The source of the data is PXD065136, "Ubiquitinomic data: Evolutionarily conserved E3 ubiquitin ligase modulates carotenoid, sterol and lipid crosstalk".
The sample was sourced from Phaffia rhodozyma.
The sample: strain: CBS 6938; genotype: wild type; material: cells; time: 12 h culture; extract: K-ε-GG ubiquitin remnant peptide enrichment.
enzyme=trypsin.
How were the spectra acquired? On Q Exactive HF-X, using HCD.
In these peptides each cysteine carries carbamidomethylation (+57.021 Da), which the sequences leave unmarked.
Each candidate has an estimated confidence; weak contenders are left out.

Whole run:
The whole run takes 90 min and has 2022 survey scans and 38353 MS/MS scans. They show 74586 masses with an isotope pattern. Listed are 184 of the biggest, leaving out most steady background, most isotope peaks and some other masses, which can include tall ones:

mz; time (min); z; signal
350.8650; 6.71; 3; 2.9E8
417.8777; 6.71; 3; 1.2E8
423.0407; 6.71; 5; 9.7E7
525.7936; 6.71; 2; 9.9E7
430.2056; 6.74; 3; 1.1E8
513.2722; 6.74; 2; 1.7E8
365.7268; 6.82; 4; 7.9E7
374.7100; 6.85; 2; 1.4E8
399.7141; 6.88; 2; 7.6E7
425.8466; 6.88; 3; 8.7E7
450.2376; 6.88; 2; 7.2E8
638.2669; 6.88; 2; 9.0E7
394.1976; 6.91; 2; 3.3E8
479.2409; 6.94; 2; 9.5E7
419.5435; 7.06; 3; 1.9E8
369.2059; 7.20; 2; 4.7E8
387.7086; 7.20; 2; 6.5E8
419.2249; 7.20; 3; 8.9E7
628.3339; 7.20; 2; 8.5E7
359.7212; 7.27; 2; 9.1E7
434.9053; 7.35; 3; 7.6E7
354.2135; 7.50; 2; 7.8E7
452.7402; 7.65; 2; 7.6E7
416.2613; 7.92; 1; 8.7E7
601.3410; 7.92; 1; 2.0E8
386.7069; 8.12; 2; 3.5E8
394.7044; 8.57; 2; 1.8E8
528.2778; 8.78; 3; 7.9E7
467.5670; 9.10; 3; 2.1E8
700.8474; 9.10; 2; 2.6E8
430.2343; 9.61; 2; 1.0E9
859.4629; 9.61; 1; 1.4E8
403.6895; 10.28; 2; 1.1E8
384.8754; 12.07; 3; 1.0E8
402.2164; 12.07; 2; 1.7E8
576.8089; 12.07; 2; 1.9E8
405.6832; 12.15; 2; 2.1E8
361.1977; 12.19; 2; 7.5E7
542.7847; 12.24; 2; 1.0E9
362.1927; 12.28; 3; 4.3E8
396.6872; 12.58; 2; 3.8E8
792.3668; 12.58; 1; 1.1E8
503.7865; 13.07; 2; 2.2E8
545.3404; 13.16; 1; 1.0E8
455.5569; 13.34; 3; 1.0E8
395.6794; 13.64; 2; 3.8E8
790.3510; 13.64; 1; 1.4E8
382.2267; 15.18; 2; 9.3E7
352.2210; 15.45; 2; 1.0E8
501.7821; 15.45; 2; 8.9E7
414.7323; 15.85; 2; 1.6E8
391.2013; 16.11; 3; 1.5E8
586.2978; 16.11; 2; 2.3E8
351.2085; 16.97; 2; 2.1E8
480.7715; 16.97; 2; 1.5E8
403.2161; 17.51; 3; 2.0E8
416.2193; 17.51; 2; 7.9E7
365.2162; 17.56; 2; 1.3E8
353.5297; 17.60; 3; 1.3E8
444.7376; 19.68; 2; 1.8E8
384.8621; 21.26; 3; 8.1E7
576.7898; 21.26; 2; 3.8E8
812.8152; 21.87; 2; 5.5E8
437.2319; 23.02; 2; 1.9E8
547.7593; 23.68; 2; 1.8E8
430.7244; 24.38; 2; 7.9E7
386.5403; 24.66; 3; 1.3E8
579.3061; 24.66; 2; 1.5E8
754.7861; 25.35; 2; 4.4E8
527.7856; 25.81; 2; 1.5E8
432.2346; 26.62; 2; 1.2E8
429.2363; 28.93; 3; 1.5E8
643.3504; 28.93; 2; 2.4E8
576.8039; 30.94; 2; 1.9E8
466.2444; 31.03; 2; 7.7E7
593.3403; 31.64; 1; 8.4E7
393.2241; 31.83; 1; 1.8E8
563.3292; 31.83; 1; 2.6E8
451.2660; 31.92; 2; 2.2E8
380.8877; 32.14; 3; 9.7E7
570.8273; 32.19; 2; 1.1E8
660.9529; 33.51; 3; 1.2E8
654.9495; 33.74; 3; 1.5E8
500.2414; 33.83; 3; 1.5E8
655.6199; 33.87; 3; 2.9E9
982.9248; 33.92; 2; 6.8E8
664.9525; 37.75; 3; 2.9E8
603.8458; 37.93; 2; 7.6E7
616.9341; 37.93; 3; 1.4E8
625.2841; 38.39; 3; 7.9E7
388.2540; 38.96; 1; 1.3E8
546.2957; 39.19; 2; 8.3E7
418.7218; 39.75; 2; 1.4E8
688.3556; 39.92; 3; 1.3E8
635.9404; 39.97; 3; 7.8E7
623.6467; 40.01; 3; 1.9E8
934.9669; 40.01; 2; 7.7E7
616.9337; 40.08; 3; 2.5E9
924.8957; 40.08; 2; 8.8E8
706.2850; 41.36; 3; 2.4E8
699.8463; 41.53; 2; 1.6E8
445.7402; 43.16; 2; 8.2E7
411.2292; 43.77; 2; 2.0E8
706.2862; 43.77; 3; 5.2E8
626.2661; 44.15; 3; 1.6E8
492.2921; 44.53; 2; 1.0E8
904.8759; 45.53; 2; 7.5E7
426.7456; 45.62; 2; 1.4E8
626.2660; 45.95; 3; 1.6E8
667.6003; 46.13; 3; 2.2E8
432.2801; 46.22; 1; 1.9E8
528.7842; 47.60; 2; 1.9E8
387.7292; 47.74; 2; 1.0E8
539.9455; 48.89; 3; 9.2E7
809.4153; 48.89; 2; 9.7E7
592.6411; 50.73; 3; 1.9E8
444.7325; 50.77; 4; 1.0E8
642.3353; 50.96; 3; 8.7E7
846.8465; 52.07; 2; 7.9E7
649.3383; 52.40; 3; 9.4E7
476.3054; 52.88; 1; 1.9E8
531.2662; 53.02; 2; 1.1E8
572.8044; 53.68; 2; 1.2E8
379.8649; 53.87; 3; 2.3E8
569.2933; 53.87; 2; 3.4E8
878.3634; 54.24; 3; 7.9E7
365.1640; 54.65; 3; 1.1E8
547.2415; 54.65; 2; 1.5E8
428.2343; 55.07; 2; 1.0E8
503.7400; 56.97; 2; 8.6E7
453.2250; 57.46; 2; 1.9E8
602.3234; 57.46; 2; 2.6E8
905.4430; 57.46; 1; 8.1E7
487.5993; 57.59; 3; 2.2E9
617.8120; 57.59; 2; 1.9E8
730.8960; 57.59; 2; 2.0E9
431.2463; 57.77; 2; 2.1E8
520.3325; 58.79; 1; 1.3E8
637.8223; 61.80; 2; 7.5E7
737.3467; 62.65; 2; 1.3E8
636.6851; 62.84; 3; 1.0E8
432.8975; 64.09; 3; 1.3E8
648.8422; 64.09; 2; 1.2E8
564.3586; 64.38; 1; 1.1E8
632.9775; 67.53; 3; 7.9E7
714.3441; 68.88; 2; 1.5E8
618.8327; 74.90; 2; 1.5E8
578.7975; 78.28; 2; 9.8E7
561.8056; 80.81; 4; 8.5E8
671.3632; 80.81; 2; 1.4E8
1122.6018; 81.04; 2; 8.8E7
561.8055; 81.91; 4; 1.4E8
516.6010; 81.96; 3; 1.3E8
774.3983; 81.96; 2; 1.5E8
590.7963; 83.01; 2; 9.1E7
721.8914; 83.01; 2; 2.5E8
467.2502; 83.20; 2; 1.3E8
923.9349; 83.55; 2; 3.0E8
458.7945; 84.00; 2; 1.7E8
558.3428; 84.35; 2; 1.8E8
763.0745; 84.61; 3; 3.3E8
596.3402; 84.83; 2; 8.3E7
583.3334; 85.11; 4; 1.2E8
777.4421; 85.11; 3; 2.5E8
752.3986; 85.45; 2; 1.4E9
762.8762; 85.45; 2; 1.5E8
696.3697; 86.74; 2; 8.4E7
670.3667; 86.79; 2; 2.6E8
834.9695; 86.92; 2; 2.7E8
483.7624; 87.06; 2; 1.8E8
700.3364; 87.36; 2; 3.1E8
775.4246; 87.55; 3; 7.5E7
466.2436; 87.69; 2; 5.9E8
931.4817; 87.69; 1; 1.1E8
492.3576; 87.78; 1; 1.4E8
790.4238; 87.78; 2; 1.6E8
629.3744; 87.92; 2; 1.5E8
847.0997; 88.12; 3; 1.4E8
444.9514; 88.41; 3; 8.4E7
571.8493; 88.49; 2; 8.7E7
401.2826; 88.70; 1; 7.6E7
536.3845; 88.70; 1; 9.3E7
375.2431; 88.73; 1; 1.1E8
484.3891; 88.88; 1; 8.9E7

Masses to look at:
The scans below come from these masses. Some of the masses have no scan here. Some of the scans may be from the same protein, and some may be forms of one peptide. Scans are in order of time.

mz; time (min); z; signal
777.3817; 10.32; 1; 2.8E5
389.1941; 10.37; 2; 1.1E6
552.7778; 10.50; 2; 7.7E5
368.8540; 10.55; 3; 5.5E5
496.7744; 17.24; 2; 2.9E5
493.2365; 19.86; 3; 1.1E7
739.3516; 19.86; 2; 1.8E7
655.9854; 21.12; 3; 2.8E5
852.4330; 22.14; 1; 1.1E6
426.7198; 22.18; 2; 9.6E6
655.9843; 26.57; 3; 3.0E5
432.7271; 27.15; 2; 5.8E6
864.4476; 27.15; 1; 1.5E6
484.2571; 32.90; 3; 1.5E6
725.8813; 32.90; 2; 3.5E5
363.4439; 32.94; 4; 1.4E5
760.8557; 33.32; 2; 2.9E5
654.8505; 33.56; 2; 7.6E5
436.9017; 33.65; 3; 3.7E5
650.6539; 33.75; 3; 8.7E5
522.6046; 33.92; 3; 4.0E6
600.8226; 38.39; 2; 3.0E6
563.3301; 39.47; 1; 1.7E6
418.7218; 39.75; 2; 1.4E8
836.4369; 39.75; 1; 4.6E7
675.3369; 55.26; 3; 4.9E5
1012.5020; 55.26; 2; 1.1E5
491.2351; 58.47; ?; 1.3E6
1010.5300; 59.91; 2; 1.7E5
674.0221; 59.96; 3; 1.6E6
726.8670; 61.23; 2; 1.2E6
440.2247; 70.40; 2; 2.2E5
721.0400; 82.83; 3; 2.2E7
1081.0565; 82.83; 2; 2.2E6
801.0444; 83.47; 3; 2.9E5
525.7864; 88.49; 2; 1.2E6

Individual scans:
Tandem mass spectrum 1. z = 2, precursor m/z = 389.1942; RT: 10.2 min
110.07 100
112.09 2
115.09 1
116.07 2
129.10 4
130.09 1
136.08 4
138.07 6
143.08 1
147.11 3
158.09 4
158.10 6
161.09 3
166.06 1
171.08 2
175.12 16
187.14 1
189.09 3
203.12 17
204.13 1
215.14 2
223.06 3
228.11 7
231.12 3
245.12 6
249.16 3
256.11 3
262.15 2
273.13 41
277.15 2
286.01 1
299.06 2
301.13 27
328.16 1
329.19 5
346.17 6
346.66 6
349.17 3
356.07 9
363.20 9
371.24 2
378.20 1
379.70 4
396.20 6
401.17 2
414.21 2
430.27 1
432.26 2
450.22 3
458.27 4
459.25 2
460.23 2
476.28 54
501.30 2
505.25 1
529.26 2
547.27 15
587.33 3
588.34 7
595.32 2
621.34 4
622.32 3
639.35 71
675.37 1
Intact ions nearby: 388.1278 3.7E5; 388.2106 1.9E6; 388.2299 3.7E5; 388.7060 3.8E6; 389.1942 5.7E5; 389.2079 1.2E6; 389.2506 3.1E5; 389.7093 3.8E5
ID: MVPTSDK (probable)
From: Elongation factor 2 (A0A0F7SHF5, Phaffia rhodozyma)
Identified fragments: 129.10: y(1)-H2O, 130.09: y(1)-NH3, 147.11: y(1), 203.12: a(2), 231.12: b(2), 349.17: y(3), 450.22: y(4), 529.26: y(5)-H2O, 547.27: y(5)

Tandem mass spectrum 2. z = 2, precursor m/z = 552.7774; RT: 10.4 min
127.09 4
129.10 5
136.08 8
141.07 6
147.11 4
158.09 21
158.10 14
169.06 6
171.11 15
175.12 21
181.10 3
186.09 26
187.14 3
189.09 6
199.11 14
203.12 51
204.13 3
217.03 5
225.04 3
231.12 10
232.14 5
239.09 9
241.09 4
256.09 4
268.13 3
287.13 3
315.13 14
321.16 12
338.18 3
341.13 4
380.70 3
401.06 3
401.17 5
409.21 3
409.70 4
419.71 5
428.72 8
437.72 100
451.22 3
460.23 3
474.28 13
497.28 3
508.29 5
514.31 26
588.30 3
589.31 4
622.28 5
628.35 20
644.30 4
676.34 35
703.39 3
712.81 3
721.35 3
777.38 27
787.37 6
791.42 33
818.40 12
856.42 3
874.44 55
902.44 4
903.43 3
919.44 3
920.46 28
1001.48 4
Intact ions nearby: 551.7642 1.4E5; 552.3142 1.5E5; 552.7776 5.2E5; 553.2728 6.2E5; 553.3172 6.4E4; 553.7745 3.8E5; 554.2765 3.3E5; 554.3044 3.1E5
Relative to scan 1, this peptide measures about 327.17 Da heavier. Recurring here: scan 1's b(2). Shifted by that mass: scan 1's y(1) to 474.28 (y(3) here), y(3) to 676.34 (y(5) here), y(4) to 777.38 (y(6) here), y(5) to 874.44 (y(7) here).
ID: MVPTSDK[GG]GR (secure)
From: Elongation factor 2 (A0A0F7SHF5, Phaffia rhodozyma)
Identified fragments: 158.09: y(1)-NH3, 171.11: PT-CO internal, 175.12: y(1), 181.10: PT-H2O internal, 189.09: TS internal, 199.11: PT internal, 203.12: a(2), 231.12: b(2), 232.14: y(2), 401.17: PTSD internal, 428.72: y(7)-H2O++, 437.72: y(7)++, 474.28: y(3), 589.31: y(4), 676.34: y(5), 777.38: y(6), 856.42: y(7)-H2O, 874.44: y(7)

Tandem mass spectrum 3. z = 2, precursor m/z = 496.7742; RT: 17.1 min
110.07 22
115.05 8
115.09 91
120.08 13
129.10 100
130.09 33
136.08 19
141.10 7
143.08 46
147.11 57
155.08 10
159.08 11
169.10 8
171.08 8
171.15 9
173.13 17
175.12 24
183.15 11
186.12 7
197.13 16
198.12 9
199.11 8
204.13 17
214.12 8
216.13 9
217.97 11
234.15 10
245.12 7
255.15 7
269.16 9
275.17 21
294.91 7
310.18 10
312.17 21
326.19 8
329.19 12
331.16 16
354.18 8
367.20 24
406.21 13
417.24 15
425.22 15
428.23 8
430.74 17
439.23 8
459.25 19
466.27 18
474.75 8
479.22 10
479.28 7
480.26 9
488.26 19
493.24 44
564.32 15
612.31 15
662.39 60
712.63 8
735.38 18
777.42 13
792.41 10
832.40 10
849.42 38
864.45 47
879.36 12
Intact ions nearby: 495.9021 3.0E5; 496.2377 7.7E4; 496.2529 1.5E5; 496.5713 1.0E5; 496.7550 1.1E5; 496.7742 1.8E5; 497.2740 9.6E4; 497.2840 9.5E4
ID: KSDPVVGYK (secure)
From: Elongation factor 2 (A0A0F7SHF5, Phaffia rhodozyma)
Identified fragments: 129.10: y(1)-H2O, 130.09: y(1)-NH3, 136.08: Y immonium, 147.11: y(1), 198.12: b(2)-H2O, 199.11: b(2)-NH3, 216.13: b(2), 310.18: y(2), 331.16: b(3), 367.20: y(3), 466.27: y(4), 488.26: prec-NH3++, 662.39: y(6), 777.42: y(7), 864.45: y(8)

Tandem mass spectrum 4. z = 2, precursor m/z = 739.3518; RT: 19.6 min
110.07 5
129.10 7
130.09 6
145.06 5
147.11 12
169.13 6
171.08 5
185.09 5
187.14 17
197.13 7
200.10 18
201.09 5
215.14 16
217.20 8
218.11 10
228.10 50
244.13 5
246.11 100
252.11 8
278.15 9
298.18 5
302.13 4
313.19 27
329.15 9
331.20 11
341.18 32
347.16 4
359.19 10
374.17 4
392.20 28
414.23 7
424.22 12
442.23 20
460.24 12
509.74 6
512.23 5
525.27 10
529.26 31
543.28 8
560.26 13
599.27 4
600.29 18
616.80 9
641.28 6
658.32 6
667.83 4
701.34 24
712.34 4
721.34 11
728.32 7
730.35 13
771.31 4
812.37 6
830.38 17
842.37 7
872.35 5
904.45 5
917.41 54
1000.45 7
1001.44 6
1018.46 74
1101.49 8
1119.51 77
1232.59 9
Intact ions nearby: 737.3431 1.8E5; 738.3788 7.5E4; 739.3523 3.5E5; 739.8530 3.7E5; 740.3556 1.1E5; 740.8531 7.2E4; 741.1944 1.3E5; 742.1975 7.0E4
ID: SGTLTTSETAHNMK (secure)
From: Elongation factor 2 (A0A0F7SHF5, Phaffia rhodozyma)
Identified fragments: 110.07: H immonium, 129.10: y(1)-H2O, 130.09: y(1)-NH3, 145.06: b(2), 147.11: y(1), 187.14: TL-CO internal, 197.13: TL-H2O internal, 215.14: TL internal, 218.11: a(3), 228.10: b(3)-H2O, 246.11: b(3), 252.11: HN internal, 278.15: y(2), 302.13: ETA internal, 331.20: a(4), 341.18: b(4)-H2O, 359.19: b(4), 392.20: y(3), 442.23: b(5)-H2O, 460.24: b(5), 509.74: y(9)++, 512.23: y(4)-NH3, 529.26: y(4), 543.28: b(6)-H2O, 560.26: y(10)++, 600.29: y(5), 616.80: y(11)++, 658.32: y(12)-H2O++, 701.34: y(6), 730.35: prec-H2O++, 812.37: y(7)-H2O, 830.38: y(7), 917.41: y(8), 1000.45: y(9)-H2O, 1001.44: y(9)-NH3, 1018.46: y(9), 1101.49: y(10)-H2O, 1119.51: y(10), 1232.59: y(11)

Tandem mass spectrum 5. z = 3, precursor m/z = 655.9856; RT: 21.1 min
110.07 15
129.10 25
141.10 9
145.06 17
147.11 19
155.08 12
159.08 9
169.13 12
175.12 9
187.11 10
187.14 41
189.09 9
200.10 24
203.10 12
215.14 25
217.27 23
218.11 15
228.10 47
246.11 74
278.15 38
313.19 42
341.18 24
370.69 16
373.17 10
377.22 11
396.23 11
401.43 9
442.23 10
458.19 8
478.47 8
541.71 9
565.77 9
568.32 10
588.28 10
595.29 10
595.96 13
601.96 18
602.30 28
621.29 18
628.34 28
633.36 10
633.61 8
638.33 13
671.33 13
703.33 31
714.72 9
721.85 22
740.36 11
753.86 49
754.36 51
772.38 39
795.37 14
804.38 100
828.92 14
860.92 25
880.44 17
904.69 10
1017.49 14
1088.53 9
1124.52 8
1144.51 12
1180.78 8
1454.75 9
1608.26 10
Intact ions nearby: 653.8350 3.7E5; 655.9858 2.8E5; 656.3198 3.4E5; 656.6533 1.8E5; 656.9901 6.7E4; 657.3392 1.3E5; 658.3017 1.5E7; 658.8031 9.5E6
Compared with scan 4, this peptide measures about 488.25 Da heavier. Shared peaks include scan 4's b(2), b(3), y(1) and y(2). Moved by the same mass, divided by the ion's charge: that scan's y(3) to 880.44 (y(6) here), y(4) to 1017.49 (y(7) here), y(5) to 1088.53 (y(8) here), y(9)++ to 753.86 (y(12)++ here), y(10)++ to 804.38 (y(13)++ here).
ID: SGTLTTSETAHNM[Oxidation]K[GG]VMK (secure)
From: Elongation factor 2 (A0A0F7SHF5, Phaffia rhodozyma)
Identified fragments: 110.07: H immonium, 129.10: y(1)-H2O, 145.06: b(2), 147.11: y(1), 159.08: GT internal, 187.14: TL-CO internal, 189.09: TS internal, 203.10: TT internal, 215.14: TL internal, 218.11: a(3), 228.10: b(3)-H2O, 246.11: b(3), 278.15: y(2), 341.18: b(4)-H2O, 377.22: y(3), 442.23: b(5)-H2O, 595.29: y(9)++, 671.33: y(11)-CH4SO++, 703.33: y(11)++, 721.85: y(12)-CH4SO++, 753.86: y(12)++, 754.36: y(12)++ M+1, 772.38: y(13)-CH4SO++, 795.37: b(14)++, 804.38: y(13)++, 828.92: y(14)-CH4SO++, 860.92: y(14)++, 880.44: y(6), 1017.49: y(7), 1088.53: y(8)

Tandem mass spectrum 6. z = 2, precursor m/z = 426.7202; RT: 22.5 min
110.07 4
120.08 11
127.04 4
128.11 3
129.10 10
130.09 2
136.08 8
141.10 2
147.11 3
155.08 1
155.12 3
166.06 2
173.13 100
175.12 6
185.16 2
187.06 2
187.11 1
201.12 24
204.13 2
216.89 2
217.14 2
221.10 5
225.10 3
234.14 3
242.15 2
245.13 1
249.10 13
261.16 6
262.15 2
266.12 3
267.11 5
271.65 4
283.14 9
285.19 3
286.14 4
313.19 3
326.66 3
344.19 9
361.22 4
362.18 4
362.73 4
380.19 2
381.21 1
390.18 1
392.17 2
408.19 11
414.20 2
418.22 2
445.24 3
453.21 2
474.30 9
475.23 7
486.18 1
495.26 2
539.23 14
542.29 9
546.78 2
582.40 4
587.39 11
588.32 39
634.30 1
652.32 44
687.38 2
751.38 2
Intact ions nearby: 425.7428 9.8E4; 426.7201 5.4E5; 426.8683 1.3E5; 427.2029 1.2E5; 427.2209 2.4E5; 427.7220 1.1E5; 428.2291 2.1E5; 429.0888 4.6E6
ID: TVLMM[Oxidation]GGK (secure)
From: Elongation factor 2 (A0A0F7SHF5, Phaffia rhodozyma)
Identified fragments: 129.10: y(1)-H2O, 130.09: y(1)-NH3, 147.11: y(1), 173.13: a(2), 187.11: y(2)-NH3, 201.12: b(2), 204.13: y(2), 217.14: LM-CO internal, 245.13: LM internal, 261.16: y(3), 326.66: y(6)++, 344.19: y(4)-CH4SO, 390.18: y(4)-H2O, 392.17: LMM[Oxidation] internal, 408.19: y(4), 475.23: y(5)-CH4SO, 539.23: y(5), 588.32: y(6)-CH4SO, 652.32: y(6), 687.38: y(7)-CH4SO, 751.38: y(7)
Likely co-fragmented peptide: EHLLVSR, charge 2, m/z 427.25; its peaks: 175.12: y(1), 262.15: y(2), 267.11: b(2), 361.22: y(3), 380.19: b(3), 474.30: y(4), 587.39: y(5)

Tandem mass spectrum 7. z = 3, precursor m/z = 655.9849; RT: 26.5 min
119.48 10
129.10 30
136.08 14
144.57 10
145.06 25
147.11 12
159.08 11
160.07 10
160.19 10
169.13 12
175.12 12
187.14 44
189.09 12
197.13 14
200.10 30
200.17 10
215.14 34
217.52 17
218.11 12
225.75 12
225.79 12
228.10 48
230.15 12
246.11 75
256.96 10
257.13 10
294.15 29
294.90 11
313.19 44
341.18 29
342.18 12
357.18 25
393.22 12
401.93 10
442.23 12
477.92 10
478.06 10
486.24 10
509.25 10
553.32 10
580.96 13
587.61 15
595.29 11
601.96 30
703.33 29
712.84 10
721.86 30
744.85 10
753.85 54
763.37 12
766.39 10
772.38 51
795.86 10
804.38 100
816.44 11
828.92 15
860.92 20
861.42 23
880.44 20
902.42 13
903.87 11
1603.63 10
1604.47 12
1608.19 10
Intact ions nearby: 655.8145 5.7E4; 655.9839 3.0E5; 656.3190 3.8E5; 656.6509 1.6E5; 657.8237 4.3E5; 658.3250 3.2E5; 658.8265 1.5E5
The same precursor as scan 5, but 5 min later. A modification may sit on another residue here, which would move the fragments between the two sites. Shared peaks include scan 5's b(3), y(1), y(6), y(9)++, y(11)++, y(12)++, y(13)++ and y(14)++.
ID: SGTLTTSETAHNMK[GG]VM[Oxidation]K (secure)
From: Elongation factor 2 (A0A0F7SHF5, Phaffia rhodozyma)
Identified fragments: 129.10: y(1)-H2O, 145.06: b(2), 147.11: y(1), 159.08: GT internal, 187.14: TL-CO internal, 189.09: TS internal, 197.13: TL-H2O internal, 215.14: TL internal, 218.11: a(3), 228.10: b(3)-H2O, 230.15: y(2)-CH4SO, 246.11: b(3), 294.15: y(2), 341.18: b(4)-H2O, 393.22: y(3), 442.23: b(5)-H2O, 509.25: y(7)++, 595.29: y(9)++, 703.33: y(11)++, 721.86: y(12)-CH4SO++, 744.85: y(12)-H2O++, 753.85: y(12)++, 766.39: y(5), 772.38: y(13)-CH4SO++, 795.86: y(13)-NH3++, 804.38: y(13)++, 816.44: y(6)-CH4SO, 828.92: y(14)-CH4SO++, 860.92: y(14)++, 861.42: y(14)++ M+1, 880.44: y(6)

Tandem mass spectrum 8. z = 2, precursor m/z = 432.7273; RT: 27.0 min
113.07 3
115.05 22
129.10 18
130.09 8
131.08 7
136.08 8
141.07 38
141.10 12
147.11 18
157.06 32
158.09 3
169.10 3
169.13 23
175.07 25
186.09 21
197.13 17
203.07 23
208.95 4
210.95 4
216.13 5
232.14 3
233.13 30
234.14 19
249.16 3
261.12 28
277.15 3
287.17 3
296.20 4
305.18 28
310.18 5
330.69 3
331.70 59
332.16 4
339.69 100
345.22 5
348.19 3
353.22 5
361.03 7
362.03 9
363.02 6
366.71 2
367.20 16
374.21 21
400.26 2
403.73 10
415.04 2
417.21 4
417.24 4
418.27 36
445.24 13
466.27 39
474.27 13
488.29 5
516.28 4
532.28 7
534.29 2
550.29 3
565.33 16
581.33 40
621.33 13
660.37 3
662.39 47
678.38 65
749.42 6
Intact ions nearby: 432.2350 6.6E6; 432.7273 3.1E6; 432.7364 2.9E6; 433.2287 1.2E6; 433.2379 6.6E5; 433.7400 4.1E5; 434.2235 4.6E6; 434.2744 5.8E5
Against scan 3, the neutral mass is about 128.09 Da lighter. Recurring here: that scan's y(1), y(2), y(3), y(4) and y(6). Shifted by that mass: that scan's b(3) to 203.07 (b(2) here).
ID: SDPVVGYK (secure)
From: Elongation factor 2 (A0A0F7SHF5, Phaffia rhodozyma)
Identified fragments: 129.10: y(1)-H2O, 130.09: y(1)-NH3, 136.08: Y immonium, 147.11: y(1), 175.07: a(2), 203.07: b(2), 296.20: PVV internal, 310.18: y(2), 331.70: y(6)++, 353.22: PVVG internal, 367.20: y(3), 466.27: y(4), 516.28: PVVGY internal, 565.33: y(5), 662.39: y(6)
Likely co-fragmented peptide: GGAPYLASK, charge 2, m/z 432.23; its peaks: 115.05: b(2), 186.09: b(3), 234.14: y(2), 305.18: y(3), 418.27: y(4), 581.33: y(5), 678.38: y(6), 749.42: y(7)

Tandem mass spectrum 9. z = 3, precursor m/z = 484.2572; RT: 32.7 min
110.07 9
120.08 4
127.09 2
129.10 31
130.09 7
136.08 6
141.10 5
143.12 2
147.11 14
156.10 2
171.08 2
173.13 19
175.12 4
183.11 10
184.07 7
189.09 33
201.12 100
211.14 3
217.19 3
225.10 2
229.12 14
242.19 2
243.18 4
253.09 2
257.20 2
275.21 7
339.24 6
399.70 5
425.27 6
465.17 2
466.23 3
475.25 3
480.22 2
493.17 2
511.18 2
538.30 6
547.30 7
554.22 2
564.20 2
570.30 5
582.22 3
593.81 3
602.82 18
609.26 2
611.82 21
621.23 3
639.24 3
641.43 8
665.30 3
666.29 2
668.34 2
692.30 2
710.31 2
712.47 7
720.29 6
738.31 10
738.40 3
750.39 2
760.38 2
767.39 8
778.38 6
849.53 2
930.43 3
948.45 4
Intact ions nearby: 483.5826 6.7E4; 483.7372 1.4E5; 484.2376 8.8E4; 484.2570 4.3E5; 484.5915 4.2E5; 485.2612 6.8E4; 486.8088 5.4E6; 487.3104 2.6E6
ID: DLEEDHAGVPLKK (secure)
From: Elongation factor 2 (A0A0F7SHF5, Phaffia rhodozyma)
Identified fragments: 110.07: H immonium, 129.10: y(1)-H2O, 130.09: y(1)-NH3, 147.11: y(1), 201.12: a(2), 211.14: PL internal, 225.10: DH-CO internal, 229.12: b(2), 242.19: LK internal, 243.18: y(4)++, 253.09: DH internal, 257.20: y(2)-H2O, 275.21: y(2), 339.24: PLK internal, 425.27: y(8)++, 511.18: EEDH internal, 538.30: y(10)-H2O++, 547.30: y(10)++, 602.82: y(11)-H2O++, 611.82: y(11)++, 641.43: y(6), 712.47: y(7), 849.53: y(8)

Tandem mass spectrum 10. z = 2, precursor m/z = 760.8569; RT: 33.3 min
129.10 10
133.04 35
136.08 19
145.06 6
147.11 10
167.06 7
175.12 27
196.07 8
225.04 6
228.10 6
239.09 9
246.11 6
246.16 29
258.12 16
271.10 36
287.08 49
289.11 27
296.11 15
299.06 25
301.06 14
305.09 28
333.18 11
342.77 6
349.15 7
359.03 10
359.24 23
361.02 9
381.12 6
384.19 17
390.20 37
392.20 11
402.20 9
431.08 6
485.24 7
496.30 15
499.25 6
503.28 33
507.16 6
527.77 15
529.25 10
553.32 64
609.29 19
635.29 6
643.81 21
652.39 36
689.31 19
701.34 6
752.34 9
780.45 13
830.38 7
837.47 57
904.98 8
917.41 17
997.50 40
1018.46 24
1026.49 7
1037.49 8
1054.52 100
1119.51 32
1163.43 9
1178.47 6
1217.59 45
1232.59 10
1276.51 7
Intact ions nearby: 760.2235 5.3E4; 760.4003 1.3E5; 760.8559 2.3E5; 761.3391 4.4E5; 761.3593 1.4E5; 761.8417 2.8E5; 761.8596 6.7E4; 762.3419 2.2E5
Compared with scan 4, the neutral mass is about 43.01 Da heavier. Recurring here: that scan's y(3), y(4), y(6), y(7), y(8), y(9), y(10) and y(11). Moved by the same mass: that scan's b(3) to 289.11, b(4) to 402.20.
ID: [Carbamyl]-SGTLTTSETAHNMK (uncertain)
From: Elongation factor 2 (A0A0F7SHF5, Phaffia rhodozyma), if the peptide is right
Identified fragments: 129.10: y(1)-H2O, 147.11: y(1), 271.10: b(3)-H2O, 289.11: b(3), 384.19: b(4)-H2O, 392.20: y(3), 402.20: b(4), 485.24: b(5)-H2O, 529.25: y(4), 701.34: y(6), 752.34: prec-NH3++, 830.38: y(7), 917.41: y(8), 1018.46: y(9), 1119.51: y(10), 1232.59: y(11)

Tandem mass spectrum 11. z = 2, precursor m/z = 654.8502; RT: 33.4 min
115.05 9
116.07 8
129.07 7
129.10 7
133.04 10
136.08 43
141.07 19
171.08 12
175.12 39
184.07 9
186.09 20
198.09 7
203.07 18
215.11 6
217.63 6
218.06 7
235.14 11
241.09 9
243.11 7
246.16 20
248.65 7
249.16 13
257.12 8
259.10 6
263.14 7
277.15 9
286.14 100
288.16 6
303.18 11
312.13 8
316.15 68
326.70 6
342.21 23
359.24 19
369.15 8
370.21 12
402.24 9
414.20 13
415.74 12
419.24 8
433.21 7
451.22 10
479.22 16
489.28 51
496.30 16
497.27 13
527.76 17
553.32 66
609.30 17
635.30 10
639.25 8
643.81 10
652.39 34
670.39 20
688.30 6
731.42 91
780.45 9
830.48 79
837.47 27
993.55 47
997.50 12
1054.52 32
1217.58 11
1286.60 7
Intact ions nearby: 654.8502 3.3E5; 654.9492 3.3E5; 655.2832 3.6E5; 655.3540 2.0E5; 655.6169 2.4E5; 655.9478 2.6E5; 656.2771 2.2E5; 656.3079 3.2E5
ID: SDLYVK[GG]SVQR (secure)
From: Elongation factor 2 (A0A0F7SHF5, Phaffia rhodozyma)
Identified fragments: 136.08: Y immonium, 175.12: y(1), 203.07: b(2), 235.14: YV-CO internal, 249.16: LY-CO internal, 263.14: YV internal, 277.15: LY internal, 288.16: a(3), 303.18: y(2), 316.15: b(3), 342.21: VK[GG] internal, 402.24: y(3), 415.74: y(6)++, 451.22: a(4), 479.22: b(4), 489.28: y(4), 497.27: y(7)++, 731.42: y(5), 830.48: y(6), 993.55: y(7)

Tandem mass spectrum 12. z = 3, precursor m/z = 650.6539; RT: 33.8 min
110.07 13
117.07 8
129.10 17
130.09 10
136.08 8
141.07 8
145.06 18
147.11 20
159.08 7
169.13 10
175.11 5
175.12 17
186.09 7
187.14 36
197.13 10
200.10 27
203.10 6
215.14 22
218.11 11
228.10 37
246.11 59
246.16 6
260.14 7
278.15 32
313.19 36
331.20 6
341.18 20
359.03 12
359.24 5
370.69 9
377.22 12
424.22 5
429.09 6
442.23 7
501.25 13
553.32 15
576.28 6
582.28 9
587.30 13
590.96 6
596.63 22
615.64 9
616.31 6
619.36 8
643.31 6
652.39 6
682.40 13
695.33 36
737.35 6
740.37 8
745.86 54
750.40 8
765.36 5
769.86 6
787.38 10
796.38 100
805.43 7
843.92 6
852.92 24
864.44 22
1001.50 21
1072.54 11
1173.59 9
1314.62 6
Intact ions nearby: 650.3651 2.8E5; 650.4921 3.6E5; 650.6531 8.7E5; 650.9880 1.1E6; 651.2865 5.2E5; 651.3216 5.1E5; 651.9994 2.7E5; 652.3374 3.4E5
Against scan 7, the neutral mass is about 15.99 Da lighter. Shared peaks include scan 7's b(2), b(3) and y(1). Moved by the same mass, divided by the ion's charge: that scan's y(2) to 278.15, y(3) to 377.22, y(5) to 750.40, y(6) to 864.44, y(7)++ to 501.25.
ID: SGTLTTSETAHNMK[GG]VMK (secure)
From: Elongation factor 2 (A0A0F7SHF5, Phaffia rhodozyma)
Identified fragments: 110.07: H immonium, 117.07: a(2), 129.10: y(1)-H2O, 130.09: y(1)-NH3, 141.07: GT-H2O internal, 145.06: b(2), 147.11: y(1), 159.08: GT internal, 175.11: TT-CO internal, 187.14: TL-CO internal, 197.13: TL-H2O internal, 203.10: TT internal, 215.14: TL internal, 218.11: a(3), 228.10: b(3)-H2O, 246.11: b(3), 260.14: y(2)-H2O, 278.15: y(2), 341.18: b(4)-H2O, 377.22: y(3), 442.23: b(5)-H2O, 501.25: y(7)++, 587.30: y(9)++, 619.36: y(4), 695.33: y(11)++, 737.35: y(12)-NH3++, 745.86: y(12)++, 750.40: y(5), 796.38: y(13)++, 843.92: y(14)-H2O++, 852.92: y(14)++, 864.44: y(6), 1001.50: y(7), 1072.54: y(8), 1173.59: y(9)

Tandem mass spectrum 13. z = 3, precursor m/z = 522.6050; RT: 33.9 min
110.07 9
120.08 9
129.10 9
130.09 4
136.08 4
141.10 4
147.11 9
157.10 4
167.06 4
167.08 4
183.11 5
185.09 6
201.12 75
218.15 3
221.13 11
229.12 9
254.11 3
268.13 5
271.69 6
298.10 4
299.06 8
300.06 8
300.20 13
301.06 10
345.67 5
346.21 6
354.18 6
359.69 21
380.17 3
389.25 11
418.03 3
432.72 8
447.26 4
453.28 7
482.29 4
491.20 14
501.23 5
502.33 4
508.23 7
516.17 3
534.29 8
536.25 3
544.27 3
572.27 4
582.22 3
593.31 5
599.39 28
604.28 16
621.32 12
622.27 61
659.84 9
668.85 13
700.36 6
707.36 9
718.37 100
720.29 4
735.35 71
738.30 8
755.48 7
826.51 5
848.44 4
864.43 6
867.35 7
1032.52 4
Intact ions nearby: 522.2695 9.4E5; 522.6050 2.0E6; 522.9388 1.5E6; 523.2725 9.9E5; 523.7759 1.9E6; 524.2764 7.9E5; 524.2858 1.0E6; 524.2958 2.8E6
ID: DLEEDHAGVPLK[GG]K selected as M+1 (secure)
From: Elongation factor 2 (A0A0F7SHF5, Phaffia rhodozyma)
Identified fragments: 110.07: H immonium, 129.10: y(1)-H2O, 130.09: y(1)-NH3, 147.11: y(1), 201.12: a(2), 229.12: b(2), 300.20: y(4)++, 389.25: y(2), 453.28: PLK[GG] internal, 482.29: y(8)++, 502.33: y(3), 599.39: y(4), 659.84: y(11)-H2O++, 668.85: y(11)++, 755.48: y(6), 826.51: y(7), 867.35: b(8)

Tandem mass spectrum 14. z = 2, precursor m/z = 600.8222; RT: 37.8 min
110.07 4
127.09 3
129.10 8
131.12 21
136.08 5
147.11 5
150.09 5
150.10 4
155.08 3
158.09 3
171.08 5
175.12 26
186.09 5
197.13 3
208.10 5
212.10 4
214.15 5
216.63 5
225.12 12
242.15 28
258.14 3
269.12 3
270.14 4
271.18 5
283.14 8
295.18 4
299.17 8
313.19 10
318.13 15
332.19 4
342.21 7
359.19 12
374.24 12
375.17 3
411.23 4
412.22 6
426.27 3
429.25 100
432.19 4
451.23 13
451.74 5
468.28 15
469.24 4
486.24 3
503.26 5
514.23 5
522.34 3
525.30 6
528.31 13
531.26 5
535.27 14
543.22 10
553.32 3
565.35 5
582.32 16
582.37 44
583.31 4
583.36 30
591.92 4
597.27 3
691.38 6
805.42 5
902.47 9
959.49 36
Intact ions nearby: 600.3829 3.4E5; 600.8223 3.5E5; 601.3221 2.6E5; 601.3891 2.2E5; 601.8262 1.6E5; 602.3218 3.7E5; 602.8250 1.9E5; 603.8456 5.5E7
ID: IQGPNYVPGQK (secure)
From: Elongation factor 2 (A0A0F7SHF5, Phaffia rhodozyma)
Identified fragments: 127.09: GP-CO internal, 129.10: y(1)-H2O, 136.08: Y immonium, 147.11: y(1), 155.08: GP internal, 158.09: QG-CO internal, 186.09: QG internal, 197.13: VP internal, 212.10: PN internal, 214.15: a(2), 225.12: b(2)-NH3, 242.15: b(2), 258.14: y(2)-NH3, 269.12: GPN internal, 271.18: a(3), 283.14: QGP internal, 299.17: b(3), 332.19: y(3), 375.17: PNY internal, 411.23: y(4)-H2O, 412.22: y(4)-NH3, 429.25: y(4), 432.19: GPNY internal, 451.74: y(8)++, 528.31: y(5), 691.38: y(6), 805.42: y(7), 902.47: y(8), 959.49: y(9)

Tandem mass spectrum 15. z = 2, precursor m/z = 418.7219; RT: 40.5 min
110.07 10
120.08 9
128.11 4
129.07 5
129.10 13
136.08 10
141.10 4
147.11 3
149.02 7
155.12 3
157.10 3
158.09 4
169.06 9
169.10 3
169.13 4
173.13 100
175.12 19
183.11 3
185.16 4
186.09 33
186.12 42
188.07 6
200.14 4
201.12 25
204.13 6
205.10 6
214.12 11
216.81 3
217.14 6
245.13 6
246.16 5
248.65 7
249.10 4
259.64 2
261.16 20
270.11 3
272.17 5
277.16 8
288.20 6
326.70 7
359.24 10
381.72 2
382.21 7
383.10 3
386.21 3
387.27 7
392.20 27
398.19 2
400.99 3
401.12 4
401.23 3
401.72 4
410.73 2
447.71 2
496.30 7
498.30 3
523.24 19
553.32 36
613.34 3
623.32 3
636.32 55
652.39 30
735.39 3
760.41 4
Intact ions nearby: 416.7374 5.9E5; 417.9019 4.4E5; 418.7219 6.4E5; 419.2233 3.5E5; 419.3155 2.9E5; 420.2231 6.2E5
Against scan 6, this peptide measures about 16.00 Da lighter. Shared peaks include that scan's b(2), y(1), y(2) and y(3). Shifted by that mass: scan 6's y(4) to 392.20, y(5) to 523.24, y(6) to 636.32, y(7) to 735.39.
ID: TVLMMGGK (secure)
From: Elongation factor 2 (A0A0F7SHF5, Phaffia rhodozyma)
Identified fragments: 129.10: y(1)-H2O, 147.11: y(1), 173.13: a(2), 183.11: b(2)-H2O, 186.12: y(2)-H2O, 201.12: b(2), 204.13: y(2), 261.16: y(3), 392.20: y(4), 523.24: y(5), 636.32: y(6), 735.39: y(7)

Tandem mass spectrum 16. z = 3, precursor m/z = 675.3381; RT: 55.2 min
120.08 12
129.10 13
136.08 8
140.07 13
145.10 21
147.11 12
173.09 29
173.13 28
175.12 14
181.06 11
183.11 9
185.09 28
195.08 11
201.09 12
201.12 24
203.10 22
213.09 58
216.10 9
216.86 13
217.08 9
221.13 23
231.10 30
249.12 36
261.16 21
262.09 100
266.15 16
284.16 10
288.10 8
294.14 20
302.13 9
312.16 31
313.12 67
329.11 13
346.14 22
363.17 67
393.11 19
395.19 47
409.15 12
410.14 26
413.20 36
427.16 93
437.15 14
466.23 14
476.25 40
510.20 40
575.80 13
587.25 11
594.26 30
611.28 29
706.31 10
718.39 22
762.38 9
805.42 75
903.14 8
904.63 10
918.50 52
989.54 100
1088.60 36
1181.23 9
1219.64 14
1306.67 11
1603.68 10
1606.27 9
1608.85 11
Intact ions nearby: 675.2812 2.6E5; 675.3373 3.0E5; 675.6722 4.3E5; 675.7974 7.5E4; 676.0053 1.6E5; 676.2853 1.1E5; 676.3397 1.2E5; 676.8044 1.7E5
ID: ETVTAESSMVALSK[GG]SQNK (secure)
From: Elongation factor 2 (A0A0F7SHF5, Phaffia rhodozyma)
Identified fragments: 129.10: y(1)-H2O, 147.11: y(1), 203.10: a(2), 213.09: b(2)-H2O, 231.10: b(2), 261.16: y(2), 302.13: TAE internal, 312.16: b(3)-H2O, 413.20: b(4)-H2O, 476.25: y(4), 718.39: y(5), 805.42: y(6), 918.50: y(7), 989.54: y(8), 1088.60: y(9), 1219.64: y(10), 1306.67: y(11)

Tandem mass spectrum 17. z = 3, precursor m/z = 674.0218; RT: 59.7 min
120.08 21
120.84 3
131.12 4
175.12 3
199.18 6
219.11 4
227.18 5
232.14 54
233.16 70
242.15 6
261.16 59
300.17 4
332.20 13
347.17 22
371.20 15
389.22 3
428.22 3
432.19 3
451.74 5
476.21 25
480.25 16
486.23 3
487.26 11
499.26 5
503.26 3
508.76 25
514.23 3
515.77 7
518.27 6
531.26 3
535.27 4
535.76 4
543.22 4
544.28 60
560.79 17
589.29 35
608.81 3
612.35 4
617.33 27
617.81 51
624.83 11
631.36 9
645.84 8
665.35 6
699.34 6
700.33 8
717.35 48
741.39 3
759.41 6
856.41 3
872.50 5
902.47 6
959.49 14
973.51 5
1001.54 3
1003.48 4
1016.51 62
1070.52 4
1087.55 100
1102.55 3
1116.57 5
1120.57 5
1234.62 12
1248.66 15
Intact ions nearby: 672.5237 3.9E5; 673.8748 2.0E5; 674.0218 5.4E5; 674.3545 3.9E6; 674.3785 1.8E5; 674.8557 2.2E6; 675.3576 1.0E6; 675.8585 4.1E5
ID: IQGPNYVPGQKSDLYVK[GG] (uncertain)
From: Elongation factor 2 (A0A0F7SHF5, Phaffia rhodozyma), if the peptide is right
Identified fragments: 242.15: b(2), 261.16: y(1), 624.83: y(10)++, 1248.66: y(10)
Likely co-fragmented peptide: LIFAGKQLEDGR, charge 2, m/z 673.87; its peaks: 175.12: y(1), 227.18: b(2), 232.14: y(2), 347.17: y(3), 476.21: y(4), 589.29: y(5), 717.35: y(6), 902.47: y(8), 973.51: y(9), 1120.57: y(10)

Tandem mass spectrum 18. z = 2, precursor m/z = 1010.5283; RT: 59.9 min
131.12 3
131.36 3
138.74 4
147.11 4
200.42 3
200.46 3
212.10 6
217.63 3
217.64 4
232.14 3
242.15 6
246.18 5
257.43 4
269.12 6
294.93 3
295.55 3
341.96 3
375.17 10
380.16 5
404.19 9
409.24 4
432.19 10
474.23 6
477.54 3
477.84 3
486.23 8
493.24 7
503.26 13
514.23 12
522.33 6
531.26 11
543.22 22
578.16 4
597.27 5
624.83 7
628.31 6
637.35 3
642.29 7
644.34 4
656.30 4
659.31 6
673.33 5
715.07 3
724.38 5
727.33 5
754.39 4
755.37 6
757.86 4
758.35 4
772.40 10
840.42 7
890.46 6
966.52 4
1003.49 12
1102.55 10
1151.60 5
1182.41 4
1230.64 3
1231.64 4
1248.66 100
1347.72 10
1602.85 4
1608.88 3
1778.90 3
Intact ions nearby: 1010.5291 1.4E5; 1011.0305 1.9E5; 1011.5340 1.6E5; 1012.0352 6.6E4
Relative to scan 14, this peptide measures about 819.41 Da heavier. The peaks in common include scan 14's b(2) and y(1). Shifted by that mass: scan 14's y(3) to 1151.60 (y(9) here), y(4) to 1248.66 (y(10) here), y(5) to 1347.72 (y(11) here), y(9) to 1778.90 (y(15) here).
ID: IQGPNYVPGQK[GG]SDLYVK (secure)
From: Elongation factor 2 (A0A0F7SHF5, Phaffia rhodozyma)
Identified fragments: 147.11: y(1), 212.10: PN internal, 242.15: b(2), 246.18: y(2), 269.12: GPN internal, 375.17: PNY internal, 409.24: y(3), 432.19: GPNY internal, 474.23: PNYV internal, 493.24: b(5)-NH3, 522.33: y(4), 624.83: y(10)++, 628.31: PNYVPG internal, 637.35: y(5), 656.30: b(6)-NH3, 673.33: b(6), 724.38: y(6), 727.33: PGQK[GG]SD internal, 754.39: b(7)-H2O, 755.37: b(7)-NH3, 772.40: b(7), 966.52: y(7), 1151.60: y(9), 1230.64: y(10)-H2O, 1231.64: y(10)-NH3, 1248.66: y(10), 1347.72: y(11), 1778.90: y(15)

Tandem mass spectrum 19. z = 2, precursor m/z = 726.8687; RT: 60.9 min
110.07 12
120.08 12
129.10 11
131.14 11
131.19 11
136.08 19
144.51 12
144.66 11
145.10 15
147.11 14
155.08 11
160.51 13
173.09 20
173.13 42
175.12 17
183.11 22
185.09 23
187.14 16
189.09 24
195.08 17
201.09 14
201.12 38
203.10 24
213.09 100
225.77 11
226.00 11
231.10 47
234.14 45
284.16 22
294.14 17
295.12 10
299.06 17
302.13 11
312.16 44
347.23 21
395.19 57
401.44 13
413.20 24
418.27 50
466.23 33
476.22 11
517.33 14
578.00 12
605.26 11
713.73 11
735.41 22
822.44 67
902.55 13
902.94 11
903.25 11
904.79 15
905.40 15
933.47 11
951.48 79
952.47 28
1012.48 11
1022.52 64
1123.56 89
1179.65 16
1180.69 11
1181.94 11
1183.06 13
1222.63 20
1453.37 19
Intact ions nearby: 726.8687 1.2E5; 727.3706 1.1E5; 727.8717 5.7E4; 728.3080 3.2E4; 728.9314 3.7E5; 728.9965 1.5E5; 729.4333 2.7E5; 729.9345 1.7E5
Compared with scan 16, this peptide measures about 571.27 Da lighter. The peaks in common include that scan's b(2) and y(1). Moved by the same mass: that scan's y(6) to 234.14 (y(2) here), y(7) to 347.23 (y(3) here), y(8) to 418.27 (y(4) here), y(9) to 517.33 (y(5) here), y(11) to 735.41 (y(7) here).
ID: ETVTAESSMVALSK (secure)
From: Elongation factor 2 (A0A0F7SHF5, Phaffia rhodozyma)
Identified fragments: 129.10: y(1)-H2O, 145.10: TA-CO internal, 147.11: y(1), 155.08: TA-H2O internal, 173.09: TA internal, 173.13: TV-CO internal, 183.11: TV-H2O internal, 201.09: AE internal, 201.12: TV internal, 203.10: a(2), 213.09: b(2)-H2O, 231.10: b(2), 234.14: y(2), 302.13: TAE internal, 312.16: b(3)-H2O, 347.23: y(3), 413.20: b(4)-H2O, 418.27: y(4), 517.33: y(5), 735.41: y(7), 822.44: y(8), 933.47: y(9)-H2O, 951.48: y(9), 1022.52: y(10), 1123.56: y(11), 1222.63: y(12)

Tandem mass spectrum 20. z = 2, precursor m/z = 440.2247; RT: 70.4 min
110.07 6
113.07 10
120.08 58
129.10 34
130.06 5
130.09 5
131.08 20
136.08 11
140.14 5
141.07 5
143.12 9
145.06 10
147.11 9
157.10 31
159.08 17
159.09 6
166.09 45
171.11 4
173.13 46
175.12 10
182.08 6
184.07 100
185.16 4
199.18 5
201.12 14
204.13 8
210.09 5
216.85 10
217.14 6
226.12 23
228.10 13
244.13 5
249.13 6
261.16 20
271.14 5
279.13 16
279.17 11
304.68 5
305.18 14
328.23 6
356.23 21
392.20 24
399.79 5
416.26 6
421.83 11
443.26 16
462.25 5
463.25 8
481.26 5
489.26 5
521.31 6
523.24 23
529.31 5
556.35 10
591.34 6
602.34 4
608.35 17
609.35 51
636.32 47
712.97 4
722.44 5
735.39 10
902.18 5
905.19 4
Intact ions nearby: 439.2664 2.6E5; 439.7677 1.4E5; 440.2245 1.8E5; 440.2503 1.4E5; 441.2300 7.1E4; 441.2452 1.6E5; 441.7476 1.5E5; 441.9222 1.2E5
Relative to scan 15, this peptide measures about 43.01 Da heavier. Shared peaks include that scan's y(1), y(2), y(3), y(4), y(5), y(6) and y(7). Moved by the same mass: that scan's b(2) to 244.13.
ID: [Carbamyl]-TVLMMGGK (probable)
From: Elongation factor 2 (A0A0F7SHF5, Phaffia rhodozyma)
Identified fragments: 129.10: y(1)-H2O, 130.09: y(1)-NH3, 145.06: b(1), 147.11: y(1), 204.13: y(2), 226.12: b(2)-H2O, 244.13: b(2), 261.16: y(3), 392.20: y(4), 523.24: y(5), 636.32: y(6), 735.39: y(7)

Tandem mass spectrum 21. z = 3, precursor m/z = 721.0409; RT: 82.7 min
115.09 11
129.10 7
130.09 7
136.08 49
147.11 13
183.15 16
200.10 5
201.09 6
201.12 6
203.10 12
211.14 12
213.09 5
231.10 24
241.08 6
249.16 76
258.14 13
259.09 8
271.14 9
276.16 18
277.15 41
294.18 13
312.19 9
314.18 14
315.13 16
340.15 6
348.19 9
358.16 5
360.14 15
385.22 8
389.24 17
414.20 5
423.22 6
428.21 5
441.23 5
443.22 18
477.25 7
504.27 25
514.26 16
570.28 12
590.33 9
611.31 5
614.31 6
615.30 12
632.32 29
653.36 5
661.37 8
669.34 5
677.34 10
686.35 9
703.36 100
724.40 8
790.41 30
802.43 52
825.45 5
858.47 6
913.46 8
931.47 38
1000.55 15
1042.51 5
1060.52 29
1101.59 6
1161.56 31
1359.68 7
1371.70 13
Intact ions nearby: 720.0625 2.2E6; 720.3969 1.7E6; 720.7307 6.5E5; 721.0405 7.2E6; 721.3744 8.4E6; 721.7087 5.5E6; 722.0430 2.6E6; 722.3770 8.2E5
ID: LYAK[GG]AEPLTEEVAQDIEK (secure)
From: Elongation factor 2 (A0A0F7SHF5, Phaffia rhodozyma)
Identified fragments: 129.10: y(1)-H2O, 130.09: y(1)-NH3, 136.08: Y immonium, 147.11: y(1), 183.15: PL-CO internal, 200.10: AQ internal, 201.09: AE internal, 203.10: TE-CO internal, 211.14: PL internal, 213.09: TE-H2O internal, 231.10: TE internal, 241.08: EE-H2O internal, 249.16: a(2), 258.14: y(2)-H2O, 259.09: EE internal, 276.16: y(2), 277.15: b(2), 294.18: PLT-H2O internal, 312.19: PLT internal, 314.18: AK[GG] internal, 315.13: AQD internal, 340.15: EEV-H2O internal, 348.19: b(3), 358.16: EEV internal, 360.14: TEE internal, 385.22: AK[GG]A internal, 389.24: y(3), 414.20: VAQD internal, 428.21: EVAQ internal, 441.23: EPLT internal, 443.22: K[GG]AE internal, 477.25: YAK[GG] internal, 504.27: y(4), 514.26: AK[GG]AE internal, 570.28: PLTEE internal, 590.33: b(4), 614.31: y(5)-H2O, 615.30: y(5)-NH3, 632.32: y(5), 661.37: b(5), 669.34: PLTEEV internal, 677.34: y(12)-H2O++, 686.35: y(12)++, 703.36: y(6), 790.41: b(6), 802.43: y(7), 913.46: y(8)-H2O, 931.47: y(8), 1000.55: b(8), 1042.51: y(9)-H2O, 1060.52: y(9), 1101.59: b(9), 1161.56: y(10), 1359.68: b(11), 1371.70: y(12)

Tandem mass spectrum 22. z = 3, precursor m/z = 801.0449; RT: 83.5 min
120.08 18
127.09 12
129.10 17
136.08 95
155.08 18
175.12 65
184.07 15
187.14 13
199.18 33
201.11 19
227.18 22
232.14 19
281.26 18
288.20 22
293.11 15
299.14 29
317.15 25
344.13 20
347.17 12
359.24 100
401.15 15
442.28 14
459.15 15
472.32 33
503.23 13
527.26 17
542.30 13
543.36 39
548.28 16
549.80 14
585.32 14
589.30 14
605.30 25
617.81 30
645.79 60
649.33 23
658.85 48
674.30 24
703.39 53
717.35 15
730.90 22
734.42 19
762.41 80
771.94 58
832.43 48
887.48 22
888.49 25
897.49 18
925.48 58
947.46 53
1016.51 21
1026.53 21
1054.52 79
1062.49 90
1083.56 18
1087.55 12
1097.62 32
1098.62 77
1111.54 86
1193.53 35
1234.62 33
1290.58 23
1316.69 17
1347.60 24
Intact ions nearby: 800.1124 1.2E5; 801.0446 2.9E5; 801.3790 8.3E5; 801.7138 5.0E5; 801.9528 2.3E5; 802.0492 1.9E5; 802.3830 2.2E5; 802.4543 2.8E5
ID: YRVETLYEGPMDDECAIAIR (secure)
From: Elongation factor 2 (A0A0F7SHF5, Phaffia rhodozyma)
Identified fragments: 127.09: GP-CO internal, 136.08: Y immonium, 155.08: GP internal, 175.12: y(1), 288.20: y(2), 293.11: YE internal, 344.13: PMD internal, 359.24: y(3), 401.15: GPMD internal, 459.15: PMDD internal, 472.32: y(4), 543.36: y(5), 548.28: b(4), 645.79: y(11)++, 649.33: b(5), 674.30: y(12)++, 703.39: y(6), 734.42: a(6), 762.41: b(6), 832.43: y(7), 897.49: a(7), 925.48: b(7), 947.46: y(8), 1026.53: a(8), 1054.52: b(8), 1062.49: y(9), 1111.54: b(9), 1193.53: y(10), 1290.58: y(11), 1347.60: y(12)

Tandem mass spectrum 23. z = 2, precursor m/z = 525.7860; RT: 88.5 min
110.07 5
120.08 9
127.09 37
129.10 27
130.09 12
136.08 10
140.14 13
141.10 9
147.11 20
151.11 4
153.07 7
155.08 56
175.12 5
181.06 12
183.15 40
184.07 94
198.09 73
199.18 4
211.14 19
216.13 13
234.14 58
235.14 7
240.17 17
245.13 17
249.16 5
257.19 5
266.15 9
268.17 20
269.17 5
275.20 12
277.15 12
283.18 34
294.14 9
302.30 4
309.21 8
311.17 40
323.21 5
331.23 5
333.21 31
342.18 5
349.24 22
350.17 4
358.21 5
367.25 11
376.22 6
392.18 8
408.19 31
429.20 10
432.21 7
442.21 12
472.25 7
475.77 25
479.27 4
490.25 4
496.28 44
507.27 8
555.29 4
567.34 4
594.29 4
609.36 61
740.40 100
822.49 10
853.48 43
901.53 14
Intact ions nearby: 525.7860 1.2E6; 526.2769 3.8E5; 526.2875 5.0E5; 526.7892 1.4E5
ID: [Carbamyl]-GPLMLYVSK (probable)
From: Elongation factor 2 (A0A0F7SHF5, Phaffia rhodozyma)
Identified fragments: 129.10: y(1)-H2O, 130.09: y(1)-NH3, 136.08: Y immonium, 147.11: y(1), 183.15: PL-CO internal, 198.09: b(2), 211.14: PL internal, 216.13: y(2)-H2O, 234.14: y(2), 245.13: LM internal, 249.16: LY-CO internal, 277.15: LY internal, 283.18: a(3), 311.17: b(3), 333.21: y(3), 342.18: PLM internal, 350.17: YVS internal, 358.21: LML internal, 376.22: LYV internal, 408.19: MLY internal, 442.21: b(4), 475.77: y(8)++, 496.28: y(4), 507.27: MLYV internal, 555.29: b(5), 609.36: y(5), 740.40: y(6), 853.48: y(7)

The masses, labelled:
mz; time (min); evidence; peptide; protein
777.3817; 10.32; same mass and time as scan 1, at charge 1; MVPTSDK; Elongation factor 2 (A0A0F7SHF5)
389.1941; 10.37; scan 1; MVPTSDK; Elongation factor 2 (A0A0F7SHF5)
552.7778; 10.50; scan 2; MVPTSDK[GG]GR; Elongation factor 2 (A0A0F7SHF5)
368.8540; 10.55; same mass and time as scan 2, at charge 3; MVPTSDK[GG]GR; Elongation factor 2 (A0A0F7SHF5)
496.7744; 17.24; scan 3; KSDPVVGYK; Elongation factor 2 (A0A0F7SHF5)
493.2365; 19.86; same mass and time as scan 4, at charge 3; SGTLTTSETAHNMK; Elongation factor 2 (A0A0F7SHF5)
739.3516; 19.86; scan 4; SGTLTTSETAHNMK; Elongation factor 2 (A0A0F7SHF5)
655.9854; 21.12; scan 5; SGTLTTSETAHNM[Oxidation]K[GG]VMK; Elongation factor 2 (A0A0F7SHF5)
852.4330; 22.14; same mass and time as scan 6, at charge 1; TVLMM[Oxidation]GGK; Elongation factor 2 (A0A0F7SHF5)
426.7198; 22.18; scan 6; TVLMM[Oxidation]GGK; Elongation factor 2 (A0A0F7SHF5)
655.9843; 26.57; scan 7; SGTLTTSETAHNMK[GG]VM[Oxidation]K; Elongation factor 2 (A0A0F7SHF5)
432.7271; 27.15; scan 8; SDPVVGYK; Elongation factor 2 (A0A0F7SHF5)
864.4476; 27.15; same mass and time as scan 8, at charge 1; SDPVVGYK; Elongation factor 2 (A0A0F7SHF5)
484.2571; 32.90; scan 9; DLEEDHAGVPLKK; Elongation factor 2 (A0A0F7SHF5)
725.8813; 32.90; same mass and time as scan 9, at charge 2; DLEEDHAGVPLKK; Elongation factor 2 (A0A0F7SHF5)
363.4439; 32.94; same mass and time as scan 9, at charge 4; DLEEDHAGVPLKK; Elongation factor 2 (A0A0F7SHF5)
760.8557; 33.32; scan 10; [Carbamyl]-SGTLTTSETAHNMK (uncertain); Elongation factor 2 (A0A0F7SHF5), if the peptide is right
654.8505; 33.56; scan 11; SDLYVK[GG]SVQR; Elongation factor 2 (A0A0F7SHF5)
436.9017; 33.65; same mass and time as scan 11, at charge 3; SDLYVK[GG]SVQR; Elongation factor 2 (A0A0F7SHF5)
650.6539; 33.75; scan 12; SGTLTTSETAHNMK[GG]VMK; Elongation factor 2 (A0A0F7SHF5)
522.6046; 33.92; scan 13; DLEEDHAGVPLK[GG]K selected as M+1; Elongation factor 2 (A0A0F7SHF5)
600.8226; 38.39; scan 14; IQGPNYVPGQK; Elongation factor 2 (A0A0F7SHF5)
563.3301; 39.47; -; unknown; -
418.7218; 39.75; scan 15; TVLMMGGK; Elongation factor 2 (A0A0F7SHF5)
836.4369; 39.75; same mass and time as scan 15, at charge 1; TVLMMGGK; Elongation factor 2 (A0A0F7SHF5)
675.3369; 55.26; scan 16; ETVTAESSMVALSK[GG]SQNK; Elongation factor 2 (A0A0F7SHF5)
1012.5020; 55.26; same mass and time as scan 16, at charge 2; ETVTAESSMVALSK[GG]SQNK; Elongation factor 2 (A0A0F7SHF5)
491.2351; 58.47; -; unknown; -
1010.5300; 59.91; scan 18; IQGPNYVPGQK[GG]SDLYVK; Elongation factor 2 (A0A0F7SHF5)
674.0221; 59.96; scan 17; IQGPNYVPGQKSDLYVK[GG] (uncertain); Elongation factor 2 (A0A0F7SHF5), if the peptide is right
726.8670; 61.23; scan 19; ETVTAESSMVALSK; Elongation factor 2 (A0A0F7SHF5)
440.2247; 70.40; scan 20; [Carbamyl]-TVLMMGGK; Elongation factor 2 (A0A0F7SHF5)
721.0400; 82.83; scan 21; LYAK[GG]AEPLTEEVAQDIEK; Elongation factor 2 (A0A0F7SHF5)
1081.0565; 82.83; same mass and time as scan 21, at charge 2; LYAK[GG]AEPLTEEVAQDIEK; Elongation factor 2 (A0A0F7SHF5)
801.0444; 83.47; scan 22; YRVETLYEGPMDDECAIAIR; Elongation factor 2 (A0A0F7SHF5)
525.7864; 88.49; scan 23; [Carbamyl]-GPLMLYVSK; Elongation factor 2 (A0A0F7SHF5)

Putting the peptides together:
- Scans 1, 2, 3, 4, 5, 6, 7, 8, 9, 11, 12, 13, 14, 15, 16, 18, 19, 20, 21, 22 and 23: 16 peptides of Elongation factor 2 (A0A0F7SHF5, Phaffia rhodozyma). These scans cover residues 343-362, 368-385, 405-433, 458-474, 536-574 and 578-595 of its 834 residues. Scans 10 and 17 may belong here too.